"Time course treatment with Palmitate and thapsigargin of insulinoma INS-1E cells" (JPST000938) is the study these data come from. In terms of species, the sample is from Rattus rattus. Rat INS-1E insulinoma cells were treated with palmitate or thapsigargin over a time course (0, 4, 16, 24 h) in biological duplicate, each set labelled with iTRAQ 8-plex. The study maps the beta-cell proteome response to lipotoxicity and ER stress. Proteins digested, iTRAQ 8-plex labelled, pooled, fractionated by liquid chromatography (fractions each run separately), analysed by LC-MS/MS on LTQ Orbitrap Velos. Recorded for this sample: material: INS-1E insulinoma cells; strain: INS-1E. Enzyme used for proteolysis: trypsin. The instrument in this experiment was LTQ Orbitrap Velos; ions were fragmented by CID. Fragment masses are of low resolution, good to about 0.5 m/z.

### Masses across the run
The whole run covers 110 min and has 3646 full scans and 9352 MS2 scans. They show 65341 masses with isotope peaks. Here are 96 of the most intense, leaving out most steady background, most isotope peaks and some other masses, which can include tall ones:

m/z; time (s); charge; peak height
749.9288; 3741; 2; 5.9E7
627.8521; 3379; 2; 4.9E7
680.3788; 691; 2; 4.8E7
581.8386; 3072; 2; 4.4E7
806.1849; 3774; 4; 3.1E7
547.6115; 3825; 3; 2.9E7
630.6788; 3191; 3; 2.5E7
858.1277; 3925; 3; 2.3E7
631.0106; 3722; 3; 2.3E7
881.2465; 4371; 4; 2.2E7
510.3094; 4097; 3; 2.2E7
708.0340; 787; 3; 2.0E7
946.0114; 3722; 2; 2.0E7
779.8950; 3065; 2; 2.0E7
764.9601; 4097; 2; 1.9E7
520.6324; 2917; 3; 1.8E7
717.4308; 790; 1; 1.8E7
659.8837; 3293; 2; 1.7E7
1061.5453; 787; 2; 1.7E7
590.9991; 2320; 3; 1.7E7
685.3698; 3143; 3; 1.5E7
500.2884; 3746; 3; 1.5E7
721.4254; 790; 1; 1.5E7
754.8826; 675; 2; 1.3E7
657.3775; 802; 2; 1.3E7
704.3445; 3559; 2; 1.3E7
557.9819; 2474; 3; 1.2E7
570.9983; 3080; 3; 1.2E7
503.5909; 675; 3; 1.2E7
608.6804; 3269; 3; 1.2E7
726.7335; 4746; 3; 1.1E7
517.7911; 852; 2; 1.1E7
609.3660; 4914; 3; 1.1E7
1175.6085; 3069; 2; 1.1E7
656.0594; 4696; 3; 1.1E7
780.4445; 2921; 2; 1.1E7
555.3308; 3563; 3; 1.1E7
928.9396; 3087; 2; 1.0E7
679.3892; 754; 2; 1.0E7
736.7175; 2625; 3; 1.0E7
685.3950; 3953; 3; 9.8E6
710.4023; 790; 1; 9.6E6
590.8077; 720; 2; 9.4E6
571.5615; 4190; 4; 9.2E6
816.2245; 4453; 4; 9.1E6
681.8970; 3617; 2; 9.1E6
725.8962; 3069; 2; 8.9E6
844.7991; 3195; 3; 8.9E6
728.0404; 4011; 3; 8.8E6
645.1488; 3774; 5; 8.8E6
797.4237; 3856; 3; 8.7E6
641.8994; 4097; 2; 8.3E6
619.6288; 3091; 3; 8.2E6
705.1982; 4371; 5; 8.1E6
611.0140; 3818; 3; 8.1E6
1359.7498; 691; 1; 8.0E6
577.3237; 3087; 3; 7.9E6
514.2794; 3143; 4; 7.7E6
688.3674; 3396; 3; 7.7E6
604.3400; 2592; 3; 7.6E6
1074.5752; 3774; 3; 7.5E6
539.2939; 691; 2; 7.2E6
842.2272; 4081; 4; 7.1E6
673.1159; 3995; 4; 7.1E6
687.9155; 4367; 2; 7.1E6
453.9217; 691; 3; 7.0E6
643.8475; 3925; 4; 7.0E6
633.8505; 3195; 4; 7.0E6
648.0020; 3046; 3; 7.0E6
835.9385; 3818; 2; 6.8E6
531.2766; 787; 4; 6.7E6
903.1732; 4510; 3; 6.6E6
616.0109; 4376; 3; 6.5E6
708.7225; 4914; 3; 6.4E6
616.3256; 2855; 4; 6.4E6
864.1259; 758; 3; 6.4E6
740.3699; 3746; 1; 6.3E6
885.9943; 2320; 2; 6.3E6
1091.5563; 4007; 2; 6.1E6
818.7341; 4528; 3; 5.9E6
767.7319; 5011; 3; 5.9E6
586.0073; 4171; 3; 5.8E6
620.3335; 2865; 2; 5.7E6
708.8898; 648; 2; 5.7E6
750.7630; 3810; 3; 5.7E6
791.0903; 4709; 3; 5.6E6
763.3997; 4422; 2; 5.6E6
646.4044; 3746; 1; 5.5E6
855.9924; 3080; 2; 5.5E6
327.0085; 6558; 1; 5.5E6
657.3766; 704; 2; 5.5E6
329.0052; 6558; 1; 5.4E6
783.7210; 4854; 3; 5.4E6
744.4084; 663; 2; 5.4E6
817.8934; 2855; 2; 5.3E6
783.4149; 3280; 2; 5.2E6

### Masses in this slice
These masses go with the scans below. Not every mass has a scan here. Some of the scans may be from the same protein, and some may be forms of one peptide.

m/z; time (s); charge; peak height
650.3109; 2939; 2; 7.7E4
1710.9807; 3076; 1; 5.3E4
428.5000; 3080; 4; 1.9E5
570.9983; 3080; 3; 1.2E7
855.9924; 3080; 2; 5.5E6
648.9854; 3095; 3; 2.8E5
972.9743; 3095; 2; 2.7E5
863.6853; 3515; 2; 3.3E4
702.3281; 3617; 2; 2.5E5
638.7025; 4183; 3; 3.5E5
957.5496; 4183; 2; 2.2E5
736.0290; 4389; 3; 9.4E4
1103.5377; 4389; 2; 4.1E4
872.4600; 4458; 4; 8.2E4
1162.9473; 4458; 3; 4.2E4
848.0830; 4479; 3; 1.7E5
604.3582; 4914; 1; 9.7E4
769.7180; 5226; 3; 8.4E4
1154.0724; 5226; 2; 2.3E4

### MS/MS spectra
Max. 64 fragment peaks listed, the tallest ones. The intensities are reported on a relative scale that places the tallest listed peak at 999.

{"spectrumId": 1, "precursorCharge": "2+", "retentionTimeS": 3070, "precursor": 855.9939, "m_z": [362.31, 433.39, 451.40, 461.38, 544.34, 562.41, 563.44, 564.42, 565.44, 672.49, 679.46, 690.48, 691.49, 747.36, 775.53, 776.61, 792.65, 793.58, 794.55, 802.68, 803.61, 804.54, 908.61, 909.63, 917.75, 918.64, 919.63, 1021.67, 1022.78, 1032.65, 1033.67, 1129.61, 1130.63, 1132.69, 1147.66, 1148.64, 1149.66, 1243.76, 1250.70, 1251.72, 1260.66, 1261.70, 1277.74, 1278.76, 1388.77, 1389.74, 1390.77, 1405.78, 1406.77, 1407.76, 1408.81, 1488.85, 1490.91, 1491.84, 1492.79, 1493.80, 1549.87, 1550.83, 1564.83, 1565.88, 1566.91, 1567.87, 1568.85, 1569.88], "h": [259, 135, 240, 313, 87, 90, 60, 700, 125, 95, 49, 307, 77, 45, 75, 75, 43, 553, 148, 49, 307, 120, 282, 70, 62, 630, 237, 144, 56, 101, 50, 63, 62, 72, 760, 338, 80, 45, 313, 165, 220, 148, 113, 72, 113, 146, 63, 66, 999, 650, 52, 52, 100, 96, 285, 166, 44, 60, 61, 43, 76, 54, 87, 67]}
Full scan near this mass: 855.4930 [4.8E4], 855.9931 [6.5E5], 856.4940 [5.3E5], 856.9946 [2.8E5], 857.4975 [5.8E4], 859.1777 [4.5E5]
Possible sequences:
* (itraq8)-GVTQIDNDLK(itraq8) (99%)
Source protein: V-type proton ATPase subunit C 1 (Atp6v1c1, Q5FVI6, Rattus norvegicus)
Peaks accounted for: 451.40 y1, 564.42 y2, 679.46 y3, 793.58 y4, 908.61 y5, 1021.67 y6, 1250.70 y8, 362.31 b1, 461.38 b2, 562.41 b3, 690.48 b4, 803.61 b5, 918.64 b6, 1032.65 b7, 1147.66 b8, 1260.66 b9, 776.61 y4-NH3, 1132.69 y7-NH3, 544.34 b3-H2O, 672.49 b4-H2O, 1129.61 b8-H2O, 1243.76 b9-NH3, 433.39 a2 or y1-H2O, 565.44 y2 isotope, 691.49 b4 isotope, 794.55 y4 isotope, 804.54 b5 isotope, 909.63 y5 isotope, 919.63 b6 isotope, 1022.78 y6 isotope, 1033.67 b7 isotope, 1148.64 b8 isotope, 1251.72 y8 isotope, 1261.70 b9 isotope

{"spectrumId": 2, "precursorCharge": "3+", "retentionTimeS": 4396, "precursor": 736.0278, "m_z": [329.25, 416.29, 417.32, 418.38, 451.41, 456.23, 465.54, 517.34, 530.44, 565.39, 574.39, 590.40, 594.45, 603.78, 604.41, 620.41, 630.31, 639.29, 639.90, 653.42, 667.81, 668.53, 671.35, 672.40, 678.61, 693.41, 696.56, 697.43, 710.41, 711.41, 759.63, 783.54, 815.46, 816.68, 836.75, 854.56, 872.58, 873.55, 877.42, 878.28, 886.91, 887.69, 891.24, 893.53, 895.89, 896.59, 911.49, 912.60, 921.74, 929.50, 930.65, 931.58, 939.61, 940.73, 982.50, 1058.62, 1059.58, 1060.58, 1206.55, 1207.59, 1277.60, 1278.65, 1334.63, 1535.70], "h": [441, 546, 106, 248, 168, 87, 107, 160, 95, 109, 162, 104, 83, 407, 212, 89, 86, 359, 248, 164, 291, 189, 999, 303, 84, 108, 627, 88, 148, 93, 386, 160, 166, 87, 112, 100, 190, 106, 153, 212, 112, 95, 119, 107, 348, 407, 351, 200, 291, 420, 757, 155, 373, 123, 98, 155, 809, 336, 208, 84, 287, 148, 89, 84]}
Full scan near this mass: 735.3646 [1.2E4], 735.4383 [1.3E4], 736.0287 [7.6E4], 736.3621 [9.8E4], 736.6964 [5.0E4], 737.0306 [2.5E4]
Possible sequences:
* (itraq8)-ISDYFEFAGGSGPGTSPGR (99%)
Source protein: Tousled-like kinase 2 (Tlk2, A0A8I5ZZQ4, Rattus norvegicus)
Peaks accounted for: 329.25 y3, 416.29 y4, 517.34 y5, 574.39 y6, 671.35 y7, 815.46 y9, 872.58 y10, 929.50 y11, 465.54 y11²⁺, 639.29 y14²⁺, 418.38 b1, 620.41 b3, 783.54 b4, 1059.58 b6, 530.44 b6²⁺, 1206.55 b7, 1277.60 b8, 1334.63 b9, 667.81 b9²⁺, 696.56 b10²⁺, 1535.70 b12, 895.89 b15²⁺, 939.61 b16²⁺, 653.42 y7-H2O, 710.41 y8-H2O, 456.23 y11-H2O²⁺, 982.50 y12-H2O, 565.39 y13-H2O²⁺, 759.63 b12-H2O²⁺, 930.65 b16-H2O²⁺ or b5, 417.32 y4 isotope, 672.40 y7 isotope, 873.55 y10 isotope, 1060.58 b6 isotope, 1207.59 b7 isotope, 1278.65 b8 isotope

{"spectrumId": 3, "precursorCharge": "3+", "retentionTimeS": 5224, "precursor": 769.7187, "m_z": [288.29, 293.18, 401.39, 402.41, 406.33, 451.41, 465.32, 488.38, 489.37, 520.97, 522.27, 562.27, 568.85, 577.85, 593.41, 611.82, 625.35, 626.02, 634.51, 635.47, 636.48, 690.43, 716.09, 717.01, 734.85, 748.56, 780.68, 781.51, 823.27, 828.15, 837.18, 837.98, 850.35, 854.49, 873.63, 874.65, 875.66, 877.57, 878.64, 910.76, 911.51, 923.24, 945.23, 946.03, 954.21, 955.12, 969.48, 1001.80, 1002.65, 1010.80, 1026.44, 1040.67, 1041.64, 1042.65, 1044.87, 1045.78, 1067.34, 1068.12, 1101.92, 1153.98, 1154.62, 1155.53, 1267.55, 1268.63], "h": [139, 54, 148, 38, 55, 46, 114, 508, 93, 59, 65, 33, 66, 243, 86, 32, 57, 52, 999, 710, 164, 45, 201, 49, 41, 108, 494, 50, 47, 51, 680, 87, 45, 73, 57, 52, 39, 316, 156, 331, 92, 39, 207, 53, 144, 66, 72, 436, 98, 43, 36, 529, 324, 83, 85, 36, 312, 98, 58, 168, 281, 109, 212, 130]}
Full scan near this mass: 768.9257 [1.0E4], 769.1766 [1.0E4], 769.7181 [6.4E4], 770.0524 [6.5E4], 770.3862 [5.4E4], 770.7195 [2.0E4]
Possible sequences:
* (itraq8)-C(cam)QC(cam)TDGQIYEIFSLIR (99%)
Source protein: Dihydropyrimidinase-related protein 4 (Dpysl4, Q62951, Rattus norvegicus)
Peaks accounted for: 288.29 y2, 401.39 y3, 488.38 y4, 635.47 y5, 748.56 y6, 877.57 y7, 1040.67 y8, 520.97 y8²⁺, 465.32 b1, 593.41 b2, 854.49 b4, 969.48 b5, 1026.44 b6, 1154.62 b7, 1267.55 b8, 634.51 b8²⁺, 716.09 b9²⁺, 780.68 b10²⁺, 837.18 b11²⁺, 910.76 b12²⁺, 954.21 b13²⁺, 1010.80 b14²⁺, 1067.34 b15²⁺, 625.35 b8-H2O²⁺, 828.15 b11-H2O²⁺, 945.23 b13-H2O²⁺, 1001.80 b14-H2O²⁺, 402.41 y3 isotope, 489.37 y4 isotope, 636.48 y5 isotope, 878.64 y7 isotope, 1041.64 y8 isotope, 1155.53 b7 isotope, 1268.63 b8 isotope

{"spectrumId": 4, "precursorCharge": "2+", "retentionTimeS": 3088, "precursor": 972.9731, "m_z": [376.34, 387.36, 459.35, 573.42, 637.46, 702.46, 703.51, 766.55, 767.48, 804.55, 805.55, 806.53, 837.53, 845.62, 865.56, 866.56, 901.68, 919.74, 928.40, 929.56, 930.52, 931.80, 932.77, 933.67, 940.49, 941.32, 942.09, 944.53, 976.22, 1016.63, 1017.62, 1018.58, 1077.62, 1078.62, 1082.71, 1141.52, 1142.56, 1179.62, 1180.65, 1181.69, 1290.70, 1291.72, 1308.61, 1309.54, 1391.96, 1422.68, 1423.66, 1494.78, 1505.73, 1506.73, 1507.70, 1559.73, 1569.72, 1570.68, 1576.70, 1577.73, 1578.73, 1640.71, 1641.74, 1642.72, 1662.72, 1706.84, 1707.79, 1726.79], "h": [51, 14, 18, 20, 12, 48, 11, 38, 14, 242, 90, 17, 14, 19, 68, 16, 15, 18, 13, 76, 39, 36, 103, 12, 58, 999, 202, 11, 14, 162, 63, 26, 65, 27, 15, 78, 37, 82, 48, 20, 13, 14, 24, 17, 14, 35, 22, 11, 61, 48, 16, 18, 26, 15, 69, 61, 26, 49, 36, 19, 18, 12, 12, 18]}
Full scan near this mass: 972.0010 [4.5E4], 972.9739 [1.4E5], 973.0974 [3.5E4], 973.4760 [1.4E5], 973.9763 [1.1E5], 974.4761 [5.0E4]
Possible sequences:
* (itraq8)-AM(ox)NEYPDSC(cam)AVLVR (99%)
Source protein: Methylthioribulose-1-phosphate dehydratase (Apip, D3ZUI1, Rattus norvegicus)
Peaks accounted for: 387.36 y3, 804.55 y7, 1016.63 y9, 1179.62 y10, 1308.61 y11, 1422.68 y12, 1569.72 y13, 376.34 b1, 637.46 b3, 766.55 b4, 929.56 b5, 1141.52 b7, 767.48 b4 isotope, 805.55 y7 isotope, 930.52 b5 isotope, 1017.62 y9 isotope, 1142.56 b7 isotope, 1180.65 y10 isotope, 1309.54 y11 isotope, 1423.66 y12 isotope, 1570.68 y13 isotope

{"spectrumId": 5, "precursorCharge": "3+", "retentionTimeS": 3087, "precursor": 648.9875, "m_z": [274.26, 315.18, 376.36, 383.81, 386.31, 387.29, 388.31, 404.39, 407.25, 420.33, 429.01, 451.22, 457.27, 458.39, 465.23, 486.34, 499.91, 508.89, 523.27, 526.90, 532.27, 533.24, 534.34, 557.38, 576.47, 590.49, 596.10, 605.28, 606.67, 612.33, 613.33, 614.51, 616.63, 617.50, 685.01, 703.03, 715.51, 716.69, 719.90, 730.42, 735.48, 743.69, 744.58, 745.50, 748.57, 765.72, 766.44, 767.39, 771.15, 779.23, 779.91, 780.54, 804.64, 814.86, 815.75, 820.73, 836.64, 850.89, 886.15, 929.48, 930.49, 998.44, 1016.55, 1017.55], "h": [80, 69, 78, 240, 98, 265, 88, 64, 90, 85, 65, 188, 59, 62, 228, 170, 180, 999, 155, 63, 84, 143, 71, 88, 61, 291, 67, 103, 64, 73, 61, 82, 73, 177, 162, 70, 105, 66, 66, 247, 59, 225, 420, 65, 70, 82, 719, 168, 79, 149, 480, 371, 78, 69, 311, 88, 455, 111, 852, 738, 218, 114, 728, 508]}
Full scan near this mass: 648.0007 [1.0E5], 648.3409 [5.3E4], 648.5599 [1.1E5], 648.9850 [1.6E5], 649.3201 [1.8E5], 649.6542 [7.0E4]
The same neutral mass as scan 4, at another charge and at about the same time. The peaks in common include scan 4's b1, b4, b5, y3 and y9.
Possible sequences:
* (itraq8)-AM(ox)NEYPDSC(cam)AVLVR (99%)
Source protein: Methylthioribulose-1-phosphate dehydratase (Apip, D3ZUI1, Rattus norvegicus)
Peaks accounted for: 274.26 y2, 387.29 y3, 486.34 y4, 557.38 y5, 1016.55 y9, 508.89 y9²⁺, 590.49 y10²⁺, 376.36 b1, 523.27 b2, 766.44 b4, 383.81 b4²⁺, 929.48 b5, 730.42 b10²⁺, 779.91 b11²⁺, 836.64 b12²⁺, 886.15 b13²⁺, 451.22 y8-H2O²⁺, 499.91 y9-H2O²⁺, 388.31 y3 isotope, 767.39 b4 isotope, 930.49 b5 isotope, 1017.55 y9 isotope

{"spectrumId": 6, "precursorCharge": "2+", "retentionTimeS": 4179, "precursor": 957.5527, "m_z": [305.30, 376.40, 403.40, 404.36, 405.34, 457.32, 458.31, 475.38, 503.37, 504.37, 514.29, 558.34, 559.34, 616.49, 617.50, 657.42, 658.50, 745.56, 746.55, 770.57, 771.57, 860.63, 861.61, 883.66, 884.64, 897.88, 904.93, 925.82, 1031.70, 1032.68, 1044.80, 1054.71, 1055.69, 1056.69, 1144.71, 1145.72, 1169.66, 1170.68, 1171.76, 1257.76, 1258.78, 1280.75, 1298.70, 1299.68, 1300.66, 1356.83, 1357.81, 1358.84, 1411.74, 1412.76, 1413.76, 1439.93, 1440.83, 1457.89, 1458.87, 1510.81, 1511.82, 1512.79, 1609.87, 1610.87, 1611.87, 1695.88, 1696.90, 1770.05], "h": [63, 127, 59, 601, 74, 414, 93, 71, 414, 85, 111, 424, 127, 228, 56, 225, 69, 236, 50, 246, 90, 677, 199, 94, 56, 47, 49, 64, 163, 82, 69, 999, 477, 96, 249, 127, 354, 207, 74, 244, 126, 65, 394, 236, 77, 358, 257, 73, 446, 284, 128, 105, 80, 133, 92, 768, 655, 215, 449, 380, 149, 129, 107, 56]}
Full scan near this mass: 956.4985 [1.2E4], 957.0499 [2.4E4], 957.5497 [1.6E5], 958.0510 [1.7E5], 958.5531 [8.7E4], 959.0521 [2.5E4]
Possible sequences:
* (itraq8)-VVLEDGNLLVTPGAGR (99%)
Source protein: Dihydropyrimidinase-related protein 4 (Dpysl4, Q62951, Rattus norvegicus)
Peaks accounted for: 457.32 y5, 558.34 y6, 657.42 y7, 770.57 y8, 883.66 y9, 1054.71 y11, 1169.66 y12, 1298.70 y13, 1411.74 y14, 1510.81 y15, 404.36 b1, 503.37 b2, 616.49 b3, 745.56 b4, 860.63 b5, 1031.70 b7, 1144.71 b8, 1257.76 b9, 1356.83 b10, 1457.89 b11, 1280.75 y13-H2O, 1439.93 b11-H2O, 376.40 a1, 475.38 a2, 405.34 b1 isotope, 458.31 y5 isotope, 504.37 b2 isotope, 559.34 y6 isotope, 617.50 b3 isotope, 658.50 y7 isotope, 746.55 b4 isotope, 771.57 y8 isotope, 861.61 b5 isotope, 884.64 y9 isotope, 1032.68 b7 isotope, 1055.69 y11 isotope, 1145.72 b8 isotope, 1170.68 y12 isotope, 1258.78 b9 isotope, 1299.68 y13 isotope, 1357.81 b10 isotope, 1412.76 y14 isotope, 1458.87 b11 isotope, 1511.82 y15 isotope

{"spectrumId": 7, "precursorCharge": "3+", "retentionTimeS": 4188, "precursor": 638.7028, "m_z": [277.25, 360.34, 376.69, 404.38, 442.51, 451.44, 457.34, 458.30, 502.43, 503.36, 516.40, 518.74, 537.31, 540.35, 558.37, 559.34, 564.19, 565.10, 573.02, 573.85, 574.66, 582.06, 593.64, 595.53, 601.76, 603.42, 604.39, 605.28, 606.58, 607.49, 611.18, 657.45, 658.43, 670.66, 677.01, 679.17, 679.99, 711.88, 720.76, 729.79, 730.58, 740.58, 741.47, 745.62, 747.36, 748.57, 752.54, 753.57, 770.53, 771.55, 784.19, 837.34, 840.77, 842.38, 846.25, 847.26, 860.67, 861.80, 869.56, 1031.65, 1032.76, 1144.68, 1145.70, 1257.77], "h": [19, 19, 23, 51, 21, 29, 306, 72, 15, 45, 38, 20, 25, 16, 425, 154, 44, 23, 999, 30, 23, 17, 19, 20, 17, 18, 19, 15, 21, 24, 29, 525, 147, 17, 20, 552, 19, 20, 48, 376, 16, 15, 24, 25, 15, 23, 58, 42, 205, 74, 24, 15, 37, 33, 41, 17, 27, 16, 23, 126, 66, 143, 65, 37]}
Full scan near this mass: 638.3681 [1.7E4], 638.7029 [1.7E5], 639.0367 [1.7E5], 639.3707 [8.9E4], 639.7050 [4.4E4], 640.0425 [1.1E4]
Same neutral mass as scan 6, at another charge and at about the same time. Shared peaks include that scan's b5, b7, b8, b9, y5, y6, y7 and y8.
Possible sequences:
* (itraq8)-VVLEDGNLLVTPGAGR (99%)
Source protein: Dihydropyrimidinase-related protein 4 (Dpysl4, Q62951, Rattus norvegicus)
Peaks accounted for: 457.34 y5, 558.37 y6, 657.45 y7, 770.53 y8, 442.51 y9²⁺, 404.38 b1, 503.36 b2, 745.62 b4, 860.67 b5, 1031.65 b7, 1144.68 b8, 573.02 b8²⁺, 1257.77 b9, 679.17 b10²⁺, 729.79 b11²⁺, 752.54 y8-H2O, 458.30 y5 isotope, 559.34 y6 isotope, 658.43 y7 isotope, 771.55 y8 isotope, 861.80 b5 isotope, 1032.76 b7 isotope, 1145.70 b8 isotope

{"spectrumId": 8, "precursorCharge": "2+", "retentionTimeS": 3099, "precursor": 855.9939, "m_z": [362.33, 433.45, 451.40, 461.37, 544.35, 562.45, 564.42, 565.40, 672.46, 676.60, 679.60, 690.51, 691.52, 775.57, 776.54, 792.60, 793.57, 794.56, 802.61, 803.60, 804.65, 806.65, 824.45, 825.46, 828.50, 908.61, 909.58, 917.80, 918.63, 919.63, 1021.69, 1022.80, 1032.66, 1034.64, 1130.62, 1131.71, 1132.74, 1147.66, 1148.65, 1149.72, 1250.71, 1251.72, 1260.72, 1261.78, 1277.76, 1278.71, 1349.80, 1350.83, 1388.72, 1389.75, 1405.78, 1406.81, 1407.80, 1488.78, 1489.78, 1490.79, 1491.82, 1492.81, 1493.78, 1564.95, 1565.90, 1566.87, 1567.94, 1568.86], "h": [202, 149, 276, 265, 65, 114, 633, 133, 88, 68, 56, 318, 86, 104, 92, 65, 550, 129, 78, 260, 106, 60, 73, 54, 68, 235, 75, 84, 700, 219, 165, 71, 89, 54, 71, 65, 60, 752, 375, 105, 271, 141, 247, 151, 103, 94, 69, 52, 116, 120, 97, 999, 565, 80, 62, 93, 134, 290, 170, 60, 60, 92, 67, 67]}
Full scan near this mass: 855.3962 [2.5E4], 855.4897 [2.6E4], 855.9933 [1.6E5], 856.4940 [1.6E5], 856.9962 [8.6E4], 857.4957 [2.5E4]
Same precursor as scan 1 and at about the same time. Recurring here: scan 1's b9, y1, y2, y3, y4, y5, y6 and y8.
Possible sequences:
* (itraq8)-GVTQIDNDLK(itraq8) (99%)
Source protein: V-type proton ATPase subunit C 1 (Atp6v1c1, Q5FVI6, Rattus norvegicus)
Peaks accounted for: 451.40 y1, 564.42 y2, 679.60 y3, 793.57 y4, 908.61 y5, 1021.69 y6, 1149.72 y7, 1250.71 y8, 1349.80 y9, 362.33 b1, 461.37 b2, 562.45 b3, 690.51 b4, 803.60 b5, 918.63 b6, 1032.66 b7, 1147.66 b8, 1260.72 b9, 544.35 b3-H2O, 672.46 b4-H2O, 1130.62 b8-NH3, 433.45 a2 or y1-H2O, 775.57 y4-H2O or a5, 565.40 y2 isotope, 691.52 b4 isotope, 794.56 y4 isotope, 804.65 b5 isotope, 909.58 y5 isotope, 919.63 b6 isotope, 1022.80 y6 isotope, 1148.65 b8 isotope, 1251.72 y8 isotope, 1261.78 b9 isotope, 1350.83 y9 isotope

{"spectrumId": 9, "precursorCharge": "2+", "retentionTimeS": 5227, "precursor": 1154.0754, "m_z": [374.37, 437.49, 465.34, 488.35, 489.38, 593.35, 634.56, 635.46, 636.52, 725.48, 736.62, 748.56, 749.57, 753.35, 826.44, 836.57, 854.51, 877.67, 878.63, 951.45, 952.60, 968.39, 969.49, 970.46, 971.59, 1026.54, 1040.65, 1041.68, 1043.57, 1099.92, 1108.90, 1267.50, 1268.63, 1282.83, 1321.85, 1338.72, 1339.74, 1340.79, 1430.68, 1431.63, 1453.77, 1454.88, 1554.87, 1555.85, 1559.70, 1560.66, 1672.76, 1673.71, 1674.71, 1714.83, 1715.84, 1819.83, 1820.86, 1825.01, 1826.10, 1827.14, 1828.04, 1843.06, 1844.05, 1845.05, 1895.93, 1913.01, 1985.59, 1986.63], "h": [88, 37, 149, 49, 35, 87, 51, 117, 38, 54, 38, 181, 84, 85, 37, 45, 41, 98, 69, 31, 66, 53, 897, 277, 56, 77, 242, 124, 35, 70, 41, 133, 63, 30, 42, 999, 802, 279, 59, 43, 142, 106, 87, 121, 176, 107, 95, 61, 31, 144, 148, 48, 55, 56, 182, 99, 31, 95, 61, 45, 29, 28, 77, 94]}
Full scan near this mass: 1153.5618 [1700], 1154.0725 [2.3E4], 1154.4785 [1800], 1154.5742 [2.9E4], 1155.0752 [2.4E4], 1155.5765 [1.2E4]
Same neutral mass as scan 3, in a different charge state and at about the same time. Shared peaks include that scan's b5, b6, b8, y4, y5, y6, y7 and y8.
Possible sequences:
* (itraq8)-C(cam)QC(cam)TDGQIYEIFSLIR (99%)
Source protein: Dihydropyrimidinase-related protein 4 (Dpysl4, Q62951, Rattus norvegicus)
Peaks accounted for: 488.35 y4, 635.46 y5, 748.56 y6, 877.67 y7, 1040.65 y8, 1338.72 y11, 1453.77 y12, 1554.87 y13, 1714.83 y14, 1843.06 y15, 465.34 b1, 593.35 b2, 753.35 b3, 854.51 b4, 969.49 b5, 1026.54 b6, 1267.50 b8, 1430.68 b9, 1559.70 b10, 1672.76 b11, 1819.83 b12, 1321.85 y11-NH3, 1825.01 y15-H2O, 736.62 b3-NH3, 836.57 b4-H2O, 951.45 b5-H2O, 952.60 b5-NH3, 437.49 a1, 725.48 a3, 826.44 a4, 636.52 y5 isotope, 749.57 y6 isotope, 878.63 y7 isotope, 970.46 b5 isotope, 1041.68 y8 isotope, 1268.63 b8 isotope, 1339.74 y11 isotope, 1431.63 b9 isotope, 1454.88 y12 isotope, 1560.66 b10 isotope, 1673.71 b11 isotope, 1715.84 y14 isotope, 1820.86 b12 isotope, 1844.05 y15 isotope

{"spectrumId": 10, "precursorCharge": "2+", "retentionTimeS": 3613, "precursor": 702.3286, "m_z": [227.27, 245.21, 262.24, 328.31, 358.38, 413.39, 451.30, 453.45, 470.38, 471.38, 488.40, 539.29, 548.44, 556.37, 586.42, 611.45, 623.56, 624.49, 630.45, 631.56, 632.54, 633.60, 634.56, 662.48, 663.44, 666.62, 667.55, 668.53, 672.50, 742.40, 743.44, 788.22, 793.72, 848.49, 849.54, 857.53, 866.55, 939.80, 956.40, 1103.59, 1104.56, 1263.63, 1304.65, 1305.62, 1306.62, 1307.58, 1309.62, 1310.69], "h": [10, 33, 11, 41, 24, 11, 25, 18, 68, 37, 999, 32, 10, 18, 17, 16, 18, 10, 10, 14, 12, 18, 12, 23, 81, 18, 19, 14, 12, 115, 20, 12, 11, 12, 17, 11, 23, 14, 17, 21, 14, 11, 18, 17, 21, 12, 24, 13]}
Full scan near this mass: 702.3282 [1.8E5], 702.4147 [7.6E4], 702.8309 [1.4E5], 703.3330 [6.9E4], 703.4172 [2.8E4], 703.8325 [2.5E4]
Possible sequences: no reliable match

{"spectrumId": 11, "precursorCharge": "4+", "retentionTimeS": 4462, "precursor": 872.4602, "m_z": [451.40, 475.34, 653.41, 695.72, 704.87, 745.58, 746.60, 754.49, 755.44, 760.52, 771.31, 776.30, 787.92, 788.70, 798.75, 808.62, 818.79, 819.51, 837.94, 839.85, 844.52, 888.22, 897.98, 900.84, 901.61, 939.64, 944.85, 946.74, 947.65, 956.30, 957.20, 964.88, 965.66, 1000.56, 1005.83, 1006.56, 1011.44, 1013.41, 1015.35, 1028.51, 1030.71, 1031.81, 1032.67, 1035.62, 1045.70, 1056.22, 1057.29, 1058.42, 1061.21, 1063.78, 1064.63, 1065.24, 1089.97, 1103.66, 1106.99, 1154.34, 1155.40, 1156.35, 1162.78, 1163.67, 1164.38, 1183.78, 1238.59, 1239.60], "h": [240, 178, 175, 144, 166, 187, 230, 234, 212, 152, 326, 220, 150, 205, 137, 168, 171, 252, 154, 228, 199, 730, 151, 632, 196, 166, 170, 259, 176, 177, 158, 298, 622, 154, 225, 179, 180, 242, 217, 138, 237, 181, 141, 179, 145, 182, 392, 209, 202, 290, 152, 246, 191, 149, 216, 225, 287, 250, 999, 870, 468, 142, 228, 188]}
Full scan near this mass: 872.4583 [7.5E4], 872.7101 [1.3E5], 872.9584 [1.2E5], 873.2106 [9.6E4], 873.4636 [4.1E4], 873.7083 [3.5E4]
Possible sequences:
* (itraq8)-LAEC(cam)VSVVPVTVESPPEPGASAFRLDTAQR (90%)
Source protein: Docking protein 1 (Dok1, Q4QQV2, Rattus norvegicus)
Peaks accounted for: 475.34 y4, 1006.56 y8, 695.72 y13²⁺, 808.62 y15²⁺, 900.84 y17²⁺, 1065.24 y20²⁺, 1063.78 b7, 1162.78 b8, 888.22 b14²⁺, 1045.70 b7-H2O, 1064.63 b7 isotope, 1163.67 b8 isotope

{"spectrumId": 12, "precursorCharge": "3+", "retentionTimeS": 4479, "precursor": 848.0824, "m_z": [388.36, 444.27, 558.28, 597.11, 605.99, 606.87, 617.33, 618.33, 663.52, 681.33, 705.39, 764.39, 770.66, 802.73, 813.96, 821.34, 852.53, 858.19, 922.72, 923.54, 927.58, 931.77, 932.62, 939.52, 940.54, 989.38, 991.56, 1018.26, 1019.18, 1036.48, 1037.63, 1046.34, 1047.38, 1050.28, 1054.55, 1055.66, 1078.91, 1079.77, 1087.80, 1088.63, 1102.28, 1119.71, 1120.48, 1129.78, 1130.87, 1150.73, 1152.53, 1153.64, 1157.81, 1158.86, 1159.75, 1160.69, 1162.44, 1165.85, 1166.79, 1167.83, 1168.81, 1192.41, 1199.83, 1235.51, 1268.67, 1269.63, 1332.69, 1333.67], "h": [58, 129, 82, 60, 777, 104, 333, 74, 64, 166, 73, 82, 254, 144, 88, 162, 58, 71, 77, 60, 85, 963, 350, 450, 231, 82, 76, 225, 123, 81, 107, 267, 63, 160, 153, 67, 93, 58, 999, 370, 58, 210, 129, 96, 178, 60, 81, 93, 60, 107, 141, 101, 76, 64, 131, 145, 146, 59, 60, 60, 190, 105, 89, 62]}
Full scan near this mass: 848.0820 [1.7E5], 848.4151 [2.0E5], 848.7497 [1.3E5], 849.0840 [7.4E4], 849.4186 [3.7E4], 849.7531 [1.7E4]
Possible sequences:
* (itraq8)-M(ox)NDFYILDRDSFFNPATR (99%)
Source protein: Anoctamin (Ano6, A0A8I6AA94, Rattus norvegicus)
Peaks accounted for: 444.27 y4, 558.28 y5, 705.39 y6, 852.53 y7, 939.52 y8, 1054.55 y9, 605.99 y10²⁺, 858.19 y14²⁺, 931.77 y15²⁺, 989.38 y16²⁺, 1046.34 y17²⁺, 681.33 b3, 991.56 b5, 1332.69 b8, 802.73 b10²⁺, 1050.28 b14²⁺, 940.54 y8 isotope, 1055.66 y9 isotope, 1333.67 b8 isotope

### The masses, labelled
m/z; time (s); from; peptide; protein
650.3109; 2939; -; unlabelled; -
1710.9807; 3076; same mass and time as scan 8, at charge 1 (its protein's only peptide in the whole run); (itraq8)-GVTQIDNDLK(itraq8); Atp6v1c1 (rests on one peptide)
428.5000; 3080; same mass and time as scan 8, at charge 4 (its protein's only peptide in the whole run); (itraq8)-GVTQIDNDLK(itraq8); Atp6v1c1 (rests on one peptide)
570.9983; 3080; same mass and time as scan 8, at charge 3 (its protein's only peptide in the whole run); (itraq8)-GVTQIDNDLK(itraq8); Atp6v1c1 (rests on one peptide)
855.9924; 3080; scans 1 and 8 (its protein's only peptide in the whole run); (itraq8)-GVTQIDNDLK(itraq8); Atp6v1c1 (rests on one peptide)
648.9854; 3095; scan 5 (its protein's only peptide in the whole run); (itraq8)-AM(ox)NEYPDSC(cam)AVLVR; Apip (rests on one peptide)
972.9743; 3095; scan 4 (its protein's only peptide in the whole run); (itraq8)-AM(ox)NEYPDSC(cam)AVLVR; Apip (rests on one peptide)
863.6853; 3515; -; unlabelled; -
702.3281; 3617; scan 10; unlabelled; -
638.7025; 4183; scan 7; (itraq8)-VVLEDGNLLVTPGAGR; Dpysl4
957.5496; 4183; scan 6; (itraq8)-VVLEDGNLLVTPGAGR; Dpysl4
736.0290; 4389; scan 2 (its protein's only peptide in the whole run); (itraq8)-ISDYFEFAGGSGPGTSPGR; Tlk2 (rests on one peptide)
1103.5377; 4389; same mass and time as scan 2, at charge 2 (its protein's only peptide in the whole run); (itraq8)-ISDYFEFAGGSGPGTSPGR; Tlk2 (rests on one peptide)
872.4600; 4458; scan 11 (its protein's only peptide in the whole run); (itraq8)-LAEC(cam)VSVVPVTVESPPEPGASAFRLDTAQR; Dok1 (rests on one peptide)
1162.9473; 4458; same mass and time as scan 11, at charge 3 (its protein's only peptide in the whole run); (itraq8)-LAEC(cam)VSVVPVTVESPPEPGASAFRLDTAQR; Dok1 (rests on one peptide)
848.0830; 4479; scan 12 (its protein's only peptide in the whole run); (itraq8)-M(ox)NDFYILDRDSFFNPATR; Ano6 (rests on one peptide)
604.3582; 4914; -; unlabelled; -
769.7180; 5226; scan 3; (itraq8)-C(cam)QC(cam)TDGQIYEIFSLIR; Dpysl4
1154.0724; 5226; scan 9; (itraq8)-C(cam)QC(cam)TDGQIYEIFSLIR; Dpysl4

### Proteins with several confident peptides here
- Scans 3, 6, 7 and 9: 2 peptides of Dihydropyrimidinase-related protein 4 (Dpysl4, Q62951, Rattus norvegicus). These scans cover residues 166-181 and 444-459 of its 564 residues.